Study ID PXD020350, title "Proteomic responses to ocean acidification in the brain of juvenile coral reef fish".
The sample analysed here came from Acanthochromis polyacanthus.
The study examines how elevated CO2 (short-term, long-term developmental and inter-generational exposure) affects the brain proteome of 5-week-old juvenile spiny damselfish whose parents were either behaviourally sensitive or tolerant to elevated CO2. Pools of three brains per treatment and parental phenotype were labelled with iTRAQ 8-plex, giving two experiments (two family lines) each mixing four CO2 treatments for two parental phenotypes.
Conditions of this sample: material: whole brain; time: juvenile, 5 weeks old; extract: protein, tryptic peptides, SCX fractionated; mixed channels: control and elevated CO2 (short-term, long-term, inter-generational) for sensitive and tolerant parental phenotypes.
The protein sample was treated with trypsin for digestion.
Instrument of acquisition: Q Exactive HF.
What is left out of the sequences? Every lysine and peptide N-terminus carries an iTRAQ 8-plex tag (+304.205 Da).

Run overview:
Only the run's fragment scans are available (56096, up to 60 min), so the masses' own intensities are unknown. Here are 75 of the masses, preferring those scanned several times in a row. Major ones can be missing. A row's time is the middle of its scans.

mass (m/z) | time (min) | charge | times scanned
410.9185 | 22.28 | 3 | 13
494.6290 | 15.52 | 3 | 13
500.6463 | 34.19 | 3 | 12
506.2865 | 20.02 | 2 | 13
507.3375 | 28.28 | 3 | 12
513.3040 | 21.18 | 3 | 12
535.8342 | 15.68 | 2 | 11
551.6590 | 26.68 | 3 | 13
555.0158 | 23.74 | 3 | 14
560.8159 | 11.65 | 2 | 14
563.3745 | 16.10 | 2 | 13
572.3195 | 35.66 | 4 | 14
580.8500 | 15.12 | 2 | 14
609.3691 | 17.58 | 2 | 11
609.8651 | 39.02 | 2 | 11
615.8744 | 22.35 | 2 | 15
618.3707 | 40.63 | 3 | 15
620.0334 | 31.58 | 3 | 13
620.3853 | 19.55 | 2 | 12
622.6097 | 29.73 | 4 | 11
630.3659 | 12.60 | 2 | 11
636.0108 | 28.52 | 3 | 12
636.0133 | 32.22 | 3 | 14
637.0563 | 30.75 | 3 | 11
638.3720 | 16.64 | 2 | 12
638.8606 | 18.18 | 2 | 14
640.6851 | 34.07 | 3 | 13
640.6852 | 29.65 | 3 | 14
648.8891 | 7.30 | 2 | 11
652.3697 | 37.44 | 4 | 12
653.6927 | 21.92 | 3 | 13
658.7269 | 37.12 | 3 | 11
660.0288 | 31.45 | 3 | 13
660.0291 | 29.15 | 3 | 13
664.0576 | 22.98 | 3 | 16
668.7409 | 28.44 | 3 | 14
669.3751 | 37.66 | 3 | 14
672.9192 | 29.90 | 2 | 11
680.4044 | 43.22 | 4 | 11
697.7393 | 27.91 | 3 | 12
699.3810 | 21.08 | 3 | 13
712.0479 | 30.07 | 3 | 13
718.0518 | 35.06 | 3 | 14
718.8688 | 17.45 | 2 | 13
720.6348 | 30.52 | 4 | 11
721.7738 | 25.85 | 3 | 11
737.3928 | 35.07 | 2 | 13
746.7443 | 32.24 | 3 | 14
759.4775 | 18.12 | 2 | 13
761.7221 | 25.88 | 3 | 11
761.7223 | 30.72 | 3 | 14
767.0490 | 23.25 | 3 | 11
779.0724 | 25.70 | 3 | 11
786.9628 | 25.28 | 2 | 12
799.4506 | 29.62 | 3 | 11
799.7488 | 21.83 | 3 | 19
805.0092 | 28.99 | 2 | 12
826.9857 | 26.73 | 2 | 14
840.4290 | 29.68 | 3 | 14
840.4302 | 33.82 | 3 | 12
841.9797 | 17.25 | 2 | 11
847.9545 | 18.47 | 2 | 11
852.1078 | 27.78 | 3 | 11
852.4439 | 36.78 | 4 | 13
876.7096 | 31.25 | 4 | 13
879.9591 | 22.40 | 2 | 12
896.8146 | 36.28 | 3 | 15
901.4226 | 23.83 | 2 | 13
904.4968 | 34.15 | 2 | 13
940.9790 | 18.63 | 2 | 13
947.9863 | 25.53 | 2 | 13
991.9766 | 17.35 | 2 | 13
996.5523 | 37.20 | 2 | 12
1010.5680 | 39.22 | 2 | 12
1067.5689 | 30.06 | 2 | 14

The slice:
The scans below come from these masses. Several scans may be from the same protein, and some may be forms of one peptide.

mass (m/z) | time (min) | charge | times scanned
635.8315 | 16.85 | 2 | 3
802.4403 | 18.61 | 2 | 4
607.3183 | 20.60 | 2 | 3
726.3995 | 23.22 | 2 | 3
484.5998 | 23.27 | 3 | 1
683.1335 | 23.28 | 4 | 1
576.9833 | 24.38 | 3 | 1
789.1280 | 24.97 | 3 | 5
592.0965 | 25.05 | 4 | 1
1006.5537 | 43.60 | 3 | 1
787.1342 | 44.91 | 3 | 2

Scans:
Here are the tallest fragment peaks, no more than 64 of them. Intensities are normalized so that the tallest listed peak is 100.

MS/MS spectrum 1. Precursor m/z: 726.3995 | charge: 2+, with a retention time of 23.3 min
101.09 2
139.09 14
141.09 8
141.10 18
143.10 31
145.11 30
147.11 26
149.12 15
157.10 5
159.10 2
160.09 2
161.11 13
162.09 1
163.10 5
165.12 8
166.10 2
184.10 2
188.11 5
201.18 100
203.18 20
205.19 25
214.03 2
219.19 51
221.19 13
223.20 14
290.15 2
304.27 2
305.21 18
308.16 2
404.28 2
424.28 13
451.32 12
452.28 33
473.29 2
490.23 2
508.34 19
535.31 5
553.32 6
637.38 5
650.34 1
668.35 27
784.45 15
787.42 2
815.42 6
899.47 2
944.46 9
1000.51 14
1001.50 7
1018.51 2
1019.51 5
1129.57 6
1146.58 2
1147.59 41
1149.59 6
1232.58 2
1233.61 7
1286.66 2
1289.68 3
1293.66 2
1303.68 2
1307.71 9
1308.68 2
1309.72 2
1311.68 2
Peptide: FTDFEGK 99%
Protein: Solute carrier family 38 member 3a (A0A3Q1EIZ0)
Ion assignments: y1 451.32, y2 508.34, y3 637.38, y4 784.45, y5 899.47, y6 1000.51, b1 452.28, b2 553.32, b3 668.35, b4 815.42, b5 944.46, b6 1001.50, b2-H2O 535.31, b3-H2O 650.34, a1 424.28, a4 787.42, whole tag 305.21

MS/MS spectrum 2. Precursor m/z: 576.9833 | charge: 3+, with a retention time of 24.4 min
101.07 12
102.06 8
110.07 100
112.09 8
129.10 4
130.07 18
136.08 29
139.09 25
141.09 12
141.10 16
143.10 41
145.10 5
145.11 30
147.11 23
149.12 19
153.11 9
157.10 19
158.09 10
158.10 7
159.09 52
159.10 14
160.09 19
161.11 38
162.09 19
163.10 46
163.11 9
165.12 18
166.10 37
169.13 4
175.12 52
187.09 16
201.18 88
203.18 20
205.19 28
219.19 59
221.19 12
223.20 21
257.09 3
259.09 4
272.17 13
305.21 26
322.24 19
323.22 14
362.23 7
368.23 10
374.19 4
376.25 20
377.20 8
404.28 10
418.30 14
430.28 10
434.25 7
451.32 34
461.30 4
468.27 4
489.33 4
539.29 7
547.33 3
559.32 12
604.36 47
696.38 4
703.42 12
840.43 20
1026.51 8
Peptide: ALDVWGSHEALAR 99%
Protein: Proton-coupled zinc antiporter SLC30A9, mitochondrial (A0A3Q1E987)
Ion assignments: y1 175.12, y4 430.28, y5 559.32, y6 696.38, y8 840.43, y9 1026.51, b1 376.25, b2 489.33, b3 604.36, b4 703.42, y1-NH3 158.09, imm E 102.06, imm H 110.07, imm R-NH3 112.09, imm W 159.09, whole tag 305.21

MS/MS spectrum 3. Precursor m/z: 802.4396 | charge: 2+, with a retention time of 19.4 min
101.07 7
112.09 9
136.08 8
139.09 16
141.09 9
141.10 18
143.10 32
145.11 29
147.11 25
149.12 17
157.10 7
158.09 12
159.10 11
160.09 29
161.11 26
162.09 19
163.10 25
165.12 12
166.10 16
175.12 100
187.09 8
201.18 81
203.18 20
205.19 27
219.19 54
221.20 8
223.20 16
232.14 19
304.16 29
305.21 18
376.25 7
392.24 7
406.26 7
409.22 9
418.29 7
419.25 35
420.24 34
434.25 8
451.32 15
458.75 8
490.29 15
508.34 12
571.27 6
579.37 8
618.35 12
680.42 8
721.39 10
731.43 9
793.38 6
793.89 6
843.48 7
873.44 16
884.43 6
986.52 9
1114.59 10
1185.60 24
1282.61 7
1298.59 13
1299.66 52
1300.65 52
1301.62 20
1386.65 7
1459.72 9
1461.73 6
Peptide: NAQLAQQLEER 99%
Protein: OXA1L mitochondrial inner membrane protein (A0A3Q1GCA2)
Ion assignments: y1 175.12, y2 304.16, y7 873.44, y8 986.52, y9 1114.59, y10 1185.60, b1 419.25, b2 490.29, b3 618.35, b4 731.43, y1-NH3 158.09, imm Q 101.07, imm R-NH3 112.09, whole tag 305.21

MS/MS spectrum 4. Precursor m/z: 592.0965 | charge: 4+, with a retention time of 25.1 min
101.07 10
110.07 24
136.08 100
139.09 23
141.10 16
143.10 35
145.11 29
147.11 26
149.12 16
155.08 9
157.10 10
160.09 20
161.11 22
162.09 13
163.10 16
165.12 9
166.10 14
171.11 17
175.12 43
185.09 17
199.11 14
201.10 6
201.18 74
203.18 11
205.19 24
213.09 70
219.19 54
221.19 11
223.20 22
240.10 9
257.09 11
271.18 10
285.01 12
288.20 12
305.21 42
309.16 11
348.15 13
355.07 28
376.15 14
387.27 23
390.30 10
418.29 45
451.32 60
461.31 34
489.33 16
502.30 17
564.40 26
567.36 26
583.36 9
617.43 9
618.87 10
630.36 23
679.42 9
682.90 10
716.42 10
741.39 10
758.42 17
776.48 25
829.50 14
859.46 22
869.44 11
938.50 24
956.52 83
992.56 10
Peptide: IAKPDYIPTQQDVLR 99%
Protein: Guanine nucleotide-binding protein G(i) subunit alpha-2 (A0A3Q1G8N1)
Ion assignments: y1 175.12, y2 288.20, y3 387.27, y4 502.30, y5 630.36, y6 758.42, y7 859.46, y8 956.52, b1 418.29, b2 489.33, b3++ 461.31, b5++ 567.36, y2-NH3 271.18, y6-NH3 741.39, y8-H2O 938.50, a1 390.30, PDY internal 376.15, AKPD internal 716.42, imm Q 101.07, imm Y 136.08, whole tag 305.21

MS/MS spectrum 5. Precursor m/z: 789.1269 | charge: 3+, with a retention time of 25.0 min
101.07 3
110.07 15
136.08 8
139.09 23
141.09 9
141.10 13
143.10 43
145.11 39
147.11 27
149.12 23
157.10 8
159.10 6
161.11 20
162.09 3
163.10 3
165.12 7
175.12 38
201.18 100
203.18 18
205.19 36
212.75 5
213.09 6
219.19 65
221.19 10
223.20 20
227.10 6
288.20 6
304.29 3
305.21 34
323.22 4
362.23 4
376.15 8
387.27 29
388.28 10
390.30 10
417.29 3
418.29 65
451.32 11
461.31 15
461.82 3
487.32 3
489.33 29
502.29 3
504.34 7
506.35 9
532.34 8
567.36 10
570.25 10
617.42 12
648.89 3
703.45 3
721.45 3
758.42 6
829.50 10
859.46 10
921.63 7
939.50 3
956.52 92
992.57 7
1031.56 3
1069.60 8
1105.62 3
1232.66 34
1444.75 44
The same neutral mass as scan 4, at another charge and at about the same time. The peaks in common include that scan's b5++, y1, y2, y3, y4, y6, y7 and y8.
Peptide: IAKPDYIPTQQDVLR 99%
Protein: Guanine nucleotide-binding protein G(i) subunit alpha-2 (A0A3Q1G8N1)
Ion assignments: y1 175.12, y2 288.20, y3 387.27, y4 502.29, y6 758.42, y7 859.46, y8 956.52, y9 1069.60, y10 1232.66, y12 1444.75, b1 418.29, b2 489.33, b3 921.63, b5++ 567.36, b6++ 648.89, y8-NH3 939.50, a1 390.30, PDY internal 376.15, PTQQD internal 570.25, imm Q 101.07, imm Y 136.08, whole tag 305.21

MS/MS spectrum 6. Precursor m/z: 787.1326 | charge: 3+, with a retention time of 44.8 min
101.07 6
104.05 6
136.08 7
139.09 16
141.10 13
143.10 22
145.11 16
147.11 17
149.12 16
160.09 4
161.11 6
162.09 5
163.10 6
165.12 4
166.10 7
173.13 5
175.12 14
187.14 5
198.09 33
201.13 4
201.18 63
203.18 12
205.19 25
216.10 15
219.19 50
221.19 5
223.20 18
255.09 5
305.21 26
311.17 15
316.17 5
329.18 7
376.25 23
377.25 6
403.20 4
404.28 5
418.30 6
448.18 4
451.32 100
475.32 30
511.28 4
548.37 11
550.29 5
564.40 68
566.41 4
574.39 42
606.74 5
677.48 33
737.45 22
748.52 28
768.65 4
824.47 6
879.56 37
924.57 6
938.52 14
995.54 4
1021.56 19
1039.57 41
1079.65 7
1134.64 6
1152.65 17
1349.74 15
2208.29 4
Peptide: AVVYSNTIQSIMAIIK 99%
Protein: Guanine nucleotide-binding protein G(i) subunit alpha-2 (A0A3Q1G8N1)
Ion assignments: y1 451.32, y2 564.40, y3 677.48, y4 748.52, y5 879.56, b1 376.25, b2 475.32, b3 574.39, b4 737.45, b5 824.47, b6 938.52, b7 1039.57, b8 1152.65, b7-H2O 1021.56, b8-H2O 1134.64, b10-H2O 1349.74, NT-H2O internal 198.09, NT internal 216.10, NTI-H2O internal 311.17, IMA internal 316.17, NTI internal 329.18, SIMA internal 403.20, imm Q 101.07, imm M 104.05, imm Y 136.08, whole tag 305.21

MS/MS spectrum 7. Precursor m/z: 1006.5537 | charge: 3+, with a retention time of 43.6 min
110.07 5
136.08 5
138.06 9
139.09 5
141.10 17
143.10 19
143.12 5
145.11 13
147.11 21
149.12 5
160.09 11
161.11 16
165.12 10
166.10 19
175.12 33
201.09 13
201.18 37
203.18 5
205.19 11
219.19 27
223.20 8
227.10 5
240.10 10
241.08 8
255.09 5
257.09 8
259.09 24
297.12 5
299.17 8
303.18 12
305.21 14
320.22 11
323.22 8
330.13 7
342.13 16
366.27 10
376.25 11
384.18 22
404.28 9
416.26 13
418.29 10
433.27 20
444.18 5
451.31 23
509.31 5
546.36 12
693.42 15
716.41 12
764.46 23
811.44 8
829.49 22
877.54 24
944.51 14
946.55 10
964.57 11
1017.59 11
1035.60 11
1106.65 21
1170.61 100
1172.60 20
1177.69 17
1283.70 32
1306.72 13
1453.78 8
Peptide: QLFALSAAAEEQGILPEDLSNVIQR picked at isotope +1 98%
Protein: Guanine nucleotide-binding protein G(i) subunit alpha-2 (A0A3Q1G8N1)
Ion assignments: y1 175.12, y2 303.18, y3 416.26, y6 716.41, y7 829.49, y8 944.51, y10 1170.61, y11 1283.70, y13 1453.78, b1 433.27, b2 546.36, b3 693.42, b4 764.46, b5 877.54, b6 964.57, b7 1035.60, b8 1106.65, b9 1177.69, b10 1306.72, b6-H2O 946.55, b7-H2O 1017.59, AE internal 201.09, PE internal 227.10, EE-H2O internal 241.08, EE internal 259.09, QGI internal 299.17, AEE internal 330.13, PED internal 342.13, EEQG internal 444.18, whole tag 305.21

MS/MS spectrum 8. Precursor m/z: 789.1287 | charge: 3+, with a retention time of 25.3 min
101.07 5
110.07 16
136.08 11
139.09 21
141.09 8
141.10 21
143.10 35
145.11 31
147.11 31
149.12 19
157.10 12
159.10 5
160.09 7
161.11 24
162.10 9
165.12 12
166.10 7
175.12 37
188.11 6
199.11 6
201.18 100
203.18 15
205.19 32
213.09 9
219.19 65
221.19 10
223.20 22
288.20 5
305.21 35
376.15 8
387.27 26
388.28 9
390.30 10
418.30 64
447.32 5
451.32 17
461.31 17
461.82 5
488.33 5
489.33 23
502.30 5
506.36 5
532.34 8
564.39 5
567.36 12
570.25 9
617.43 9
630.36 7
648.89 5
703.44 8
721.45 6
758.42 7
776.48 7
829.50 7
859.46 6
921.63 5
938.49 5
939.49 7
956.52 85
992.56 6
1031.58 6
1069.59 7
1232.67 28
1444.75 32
Same precursor as scan 5 and at about the same time. The peaks in common include that scan's y3, y4, y6, y7, y8, y9, y10 and y12.
Peptide: IAKPDYIPTQQDVLR 99%
Protein: Guanine nucleotide-binding protein G(i) subunit alpha-2 (A0A3Q1G8N1)
Ion assignments: y1 175.12, y2 288.20, y3 387.27, y4 502.30, y5 630.36, y6 758.42, y7 859.46, y8 956.52, y9 1069.59, y10 1232.67, y12 1444.75, b1 418.30, b2 489.33, b3 921.63, b3++ 461.31, b5++ 567.36, b6++ 648.89, y8-H2O 938.49, y8-NH3 939.49, a1 390.30, PDY internal 376.15, PTQQD internal 570.25, imm Q 101.07, imm Y 136.08, whole tag 305.21

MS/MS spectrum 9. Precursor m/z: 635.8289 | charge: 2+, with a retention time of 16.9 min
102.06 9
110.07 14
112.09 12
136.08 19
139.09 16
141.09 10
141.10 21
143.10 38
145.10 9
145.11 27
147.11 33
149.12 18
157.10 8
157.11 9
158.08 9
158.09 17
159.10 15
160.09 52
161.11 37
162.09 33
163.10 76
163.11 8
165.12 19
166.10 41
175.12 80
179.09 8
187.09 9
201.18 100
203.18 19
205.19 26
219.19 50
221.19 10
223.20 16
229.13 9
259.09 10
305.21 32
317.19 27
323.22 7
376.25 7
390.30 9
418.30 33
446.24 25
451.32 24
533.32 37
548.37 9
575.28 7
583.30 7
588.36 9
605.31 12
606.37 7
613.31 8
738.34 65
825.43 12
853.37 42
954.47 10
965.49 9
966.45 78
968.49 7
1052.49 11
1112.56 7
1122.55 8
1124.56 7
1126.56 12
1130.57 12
Peptide: IDYEEAAR 99%
Protein: Guanine nucleotide-binding protein G(i) subunit alpha-2 (A0A3Q1G8N1)
Ion assignments: y1 175.12, y3 317.19, y4 446.24, y5 575.28, y6 738.34, y7 853.37, b1 418.30, b2 533.32, b4 825.43, b5 954.47, y1-H2O 157.11, y1-NH3 158.09, y2-NH3 229.13, a1 390.30, imm E 102.06, imm R-NH3 112.09, imm Y 136.08

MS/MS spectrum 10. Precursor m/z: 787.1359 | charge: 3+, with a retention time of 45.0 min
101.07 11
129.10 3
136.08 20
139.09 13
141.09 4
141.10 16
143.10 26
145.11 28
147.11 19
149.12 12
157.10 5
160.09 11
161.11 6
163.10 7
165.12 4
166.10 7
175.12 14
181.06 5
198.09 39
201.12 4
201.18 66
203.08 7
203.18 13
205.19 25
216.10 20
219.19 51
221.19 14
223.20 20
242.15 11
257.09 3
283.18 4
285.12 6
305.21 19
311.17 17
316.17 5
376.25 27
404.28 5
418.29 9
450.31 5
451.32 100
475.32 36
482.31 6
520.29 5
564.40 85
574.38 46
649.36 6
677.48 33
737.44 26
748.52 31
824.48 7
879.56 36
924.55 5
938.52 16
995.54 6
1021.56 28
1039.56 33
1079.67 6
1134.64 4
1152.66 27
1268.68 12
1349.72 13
Same precursor as scan 6 and at about the same time. The peaks in common include that scan's b6, b7, b8, y1, y2, y3, y4 and y5.
Peptide: AVVYSNTIQSIMAIIK 99%
Protein: Guanine nucleotide-binding protein G(i) subunit alpha-2 (A0A3Q1G8N1)
Ion assignments: y1 451.32, y2 564.40, y3 677.48, y4 748.52, y5 879.56, y7 1079.67, b1 376.25, b2 475.32, b3 574.38, b4 737.44, b5 824.48, b6 938.52, b7 1039.56, b8 1152.66, b7-H2O 1021.56, b8-H2O 1134.64, b10-H2O 1349.72, NT-H2O internal 198.09, SI internal 201.12, MA internal 203.08, NT internal 216.10, IQ internal 242.15, IMA internal 316.17, imm Q 101.07, imm Y 136.08, whole tag 305.21

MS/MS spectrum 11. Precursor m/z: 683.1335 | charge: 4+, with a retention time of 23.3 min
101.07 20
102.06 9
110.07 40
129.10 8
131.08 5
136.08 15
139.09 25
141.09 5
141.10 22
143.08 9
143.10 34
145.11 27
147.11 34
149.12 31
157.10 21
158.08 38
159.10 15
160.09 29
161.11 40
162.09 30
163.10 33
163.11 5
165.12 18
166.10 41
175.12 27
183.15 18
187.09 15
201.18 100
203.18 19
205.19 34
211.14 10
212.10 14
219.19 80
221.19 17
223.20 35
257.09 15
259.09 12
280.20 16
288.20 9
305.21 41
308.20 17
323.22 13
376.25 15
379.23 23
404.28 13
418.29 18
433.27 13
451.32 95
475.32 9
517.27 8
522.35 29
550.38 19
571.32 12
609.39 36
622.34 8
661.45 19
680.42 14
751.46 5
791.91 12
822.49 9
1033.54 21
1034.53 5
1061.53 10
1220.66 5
Peptide: QTFTHNPLQQTPPIAAASAK 90%
Protein: OXA1L mitochondrial inner membrane protein (A0A3Q1GCA2)
Ion assignments: y1 451.32, y2 522.35, y3 609.39, y4 680.42, y5 751.46, y6 822.49, b1 433.27, b6 1033.54, b6++ 517.27, b8++ 622.34, b11-H2O++ 791.91, PPI internal 308.20, PPIA internal 379.23, imm Q 101.07, imm H 110.07, whole tag 305.21

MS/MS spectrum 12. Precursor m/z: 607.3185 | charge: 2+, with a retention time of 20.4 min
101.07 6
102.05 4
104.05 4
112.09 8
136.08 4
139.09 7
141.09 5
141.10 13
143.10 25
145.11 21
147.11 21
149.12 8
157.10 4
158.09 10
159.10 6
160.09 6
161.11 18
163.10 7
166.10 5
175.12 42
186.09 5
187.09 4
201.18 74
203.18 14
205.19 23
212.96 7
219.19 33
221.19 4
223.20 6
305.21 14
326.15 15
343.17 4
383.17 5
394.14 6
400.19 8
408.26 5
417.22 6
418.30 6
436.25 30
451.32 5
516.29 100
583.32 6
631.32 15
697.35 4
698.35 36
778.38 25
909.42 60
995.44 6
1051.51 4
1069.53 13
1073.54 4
Peptide: MFDVGGQR 99%
Protein: Guanine nucleotide-binding protein G(i) subunit alpha-2 (A0A3Q1G8N1)
Ion assignments: y1 175.12, y4 417.22, y5 516.29, y6 631.32, y7 778.38, b1 436.25, b2 583.32, b3 698.35, y1-NH3 158.09, y3-NH3 343.17, y4-NH3 400.19, a1 408.26, imm Q 101.07, imm M 104.05, imm R-NH3 112.09, whole tag 305.21

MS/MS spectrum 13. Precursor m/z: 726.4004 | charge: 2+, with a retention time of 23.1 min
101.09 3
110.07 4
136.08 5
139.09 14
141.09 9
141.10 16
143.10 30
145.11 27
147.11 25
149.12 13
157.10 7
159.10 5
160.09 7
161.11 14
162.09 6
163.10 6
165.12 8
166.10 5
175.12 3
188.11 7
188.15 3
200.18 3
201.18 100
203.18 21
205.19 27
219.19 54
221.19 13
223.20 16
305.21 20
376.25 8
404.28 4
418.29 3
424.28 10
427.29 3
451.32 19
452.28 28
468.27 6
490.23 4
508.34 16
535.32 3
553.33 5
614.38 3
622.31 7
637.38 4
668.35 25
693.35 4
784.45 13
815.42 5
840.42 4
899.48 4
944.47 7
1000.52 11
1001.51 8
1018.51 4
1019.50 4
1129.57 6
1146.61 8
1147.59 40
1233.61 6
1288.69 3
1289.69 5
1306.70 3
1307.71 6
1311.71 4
The same precursor as scan 1 and at about the same time. Shared peaks include scan 1's b4, b5, y1, y2, y3, y4, y5 and y6.
Peptide: FTDFEGK 99%
Protein: Solute carrier family 38 member 3a (A0A3Q1EIZ0)
Ion assignments: y1 451.32, y2 508.34, y3 637.38, y4 784.45, y5 899.48, y6 1000.52, b1 452.28, b2 553.33, b3 668.35, b4 815.42, b5 944.47, b2-H2O 535.32, a1 424.28, whole tag 305.21

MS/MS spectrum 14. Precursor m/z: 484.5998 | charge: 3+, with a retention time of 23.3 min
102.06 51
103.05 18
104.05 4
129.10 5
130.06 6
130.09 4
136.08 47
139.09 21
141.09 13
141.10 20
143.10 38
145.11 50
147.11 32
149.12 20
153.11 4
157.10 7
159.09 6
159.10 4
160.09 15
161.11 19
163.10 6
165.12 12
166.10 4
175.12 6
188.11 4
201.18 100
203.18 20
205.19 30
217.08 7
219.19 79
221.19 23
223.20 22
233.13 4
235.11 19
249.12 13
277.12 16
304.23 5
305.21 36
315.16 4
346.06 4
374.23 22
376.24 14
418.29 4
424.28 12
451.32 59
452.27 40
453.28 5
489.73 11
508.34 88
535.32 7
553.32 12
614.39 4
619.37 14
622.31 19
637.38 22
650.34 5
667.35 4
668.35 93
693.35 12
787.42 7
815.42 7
The same neutral mass as scan 1, in a different charge state and at about the same time. Shared peaks include that scan's b1, b2, b3, b4, y1, y2 and y3.
Peptide: FTDFEGK 90%
Protein: Solute carrier family 38 member 3a (A0A3Q1EIZ0)
Ion assignments: y1 451.32, y2 508.34, y3 637.38, b1 452.27, b2 553.32, b3 668.35, b4 815.42, y3-H2O 619.37, b2-H2O 535.32, b3-H2O 650.34, a1 424.28, a4 787.42, imm E 102.06, whole tag 305.21

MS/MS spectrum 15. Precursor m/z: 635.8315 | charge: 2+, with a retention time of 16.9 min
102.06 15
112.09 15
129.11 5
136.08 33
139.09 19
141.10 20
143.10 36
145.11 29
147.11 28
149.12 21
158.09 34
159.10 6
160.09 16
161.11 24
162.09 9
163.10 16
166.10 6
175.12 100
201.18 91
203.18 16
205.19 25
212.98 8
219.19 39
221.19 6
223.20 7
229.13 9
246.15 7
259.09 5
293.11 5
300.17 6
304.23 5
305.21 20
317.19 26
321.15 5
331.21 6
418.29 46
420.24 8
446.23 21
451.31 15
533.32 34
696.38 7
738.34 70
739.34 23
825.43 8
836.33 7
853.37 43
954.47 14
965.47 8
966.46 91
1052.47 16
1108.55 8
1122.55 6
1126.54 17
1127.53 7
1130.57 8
Same precursor as scan 9 and at about the same time. Recurring here: scan 9's b2, b4, b5, y1, y3, y4, y6 and y7.
Peptide: IDYEEAAR 99%
Protein: Guanine nucleotide-binding protein G(i) subunit alpha-2 (A0A3Q1G8N1)
Ion assignments: y1 175.12, y2 246.15, y3 317.19, y4 446.23, y6 738.34, y7 853.37, b1 418.29, b2 533.32, b3 696.38, b4 825.43, b5 954.47, y1-NH3 158.09, y2-NH3 229.13, y3-NH3 300.17, y7-NH3 836.33, imm E 102.06, imm R-NH3 112.09, imm R 129.11, imm Y 136.08, whole tag 305.21

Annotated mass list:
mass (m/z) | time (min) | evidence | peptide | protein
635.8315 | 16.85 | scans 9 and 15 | IDYEEAAR | Guanine nucleotide-binding protein G(i) subunit alpha-2 (A0A3Q1G8N1)
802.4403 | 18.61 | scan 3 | NAQLAQQLEER | OXA1L mitochondrial inner membrane protein (A0A3Q1GCA2)
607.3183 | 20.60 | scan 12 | MFDVGGQR | Guanine nucleotide-binding protein G(i) subunit alpha-2 (A0A3Q1G8N1)
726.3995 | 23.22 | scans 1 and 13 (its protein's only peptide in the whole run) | FTDFEGK | Solute carrier family 38 member 3a (A0A3Q1EIZ0) (rests on one peptide)
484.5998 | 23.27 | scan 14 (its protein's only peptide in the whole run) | FTDFEGK | Solute carrier family 38 member 3a (A0A3Q1EIZ0) (rests on one peptide)
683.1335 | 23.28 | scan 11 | QTFTHNPLQQTPPIAAASAK | OXA1L mitochondrial inner membrane protein (A0A3Q1GCA2)
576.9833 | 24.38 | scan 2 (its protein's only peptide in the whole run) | ALDVWGSHEALAR | Proton-coupled zinc antiporter SLC30A9, mitochondrial (A0A3Q1E987) (rests on one peptide)
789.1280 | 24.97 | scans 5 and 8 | IAKPDYIPTQQDVLR | Guanine nucleotide-binding protein G(i) subunit alpha-2 (A0A3Q1G8N1)
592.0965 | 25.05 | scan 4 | IAKPDYIPTQQDVLR | Guanine nucleotide-binding protein G(i) subunit alpha-2 (A0A3Q1G8N1)
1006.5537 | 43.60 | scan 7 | QLFALSAAAEEQGILPEDLSNVIQR picked at isotope +1 | Guanine nucleotide-binding protein G(i) subunit alpha-2 (A0A3Q1G8N1)
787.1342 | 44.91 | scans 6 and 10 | AVVYSNTIQSIMAIIK | Guanine nucleotide-binding protein G(i) subunit alpha-2 (A0A3Q1G8N1)

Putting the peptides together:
- Scans 3 and 11: 2 peptides of OXA1L mitochondrial inner membrane protein (A0A3Q1GCA2). These scans cover residues 443-453 and 471-490 of its 506 residues.
- Scans 4, 5, 6, 7, 8, 9, 10, 12 and 15: 5 peptides of Guanine nucleotide-binding protein G(i) subunit alpha-2 (A0A3Q1G8N1). These scans cover residues 71-86, 93-100, 106-130, 163-177 and 199-206 of its 355 residues.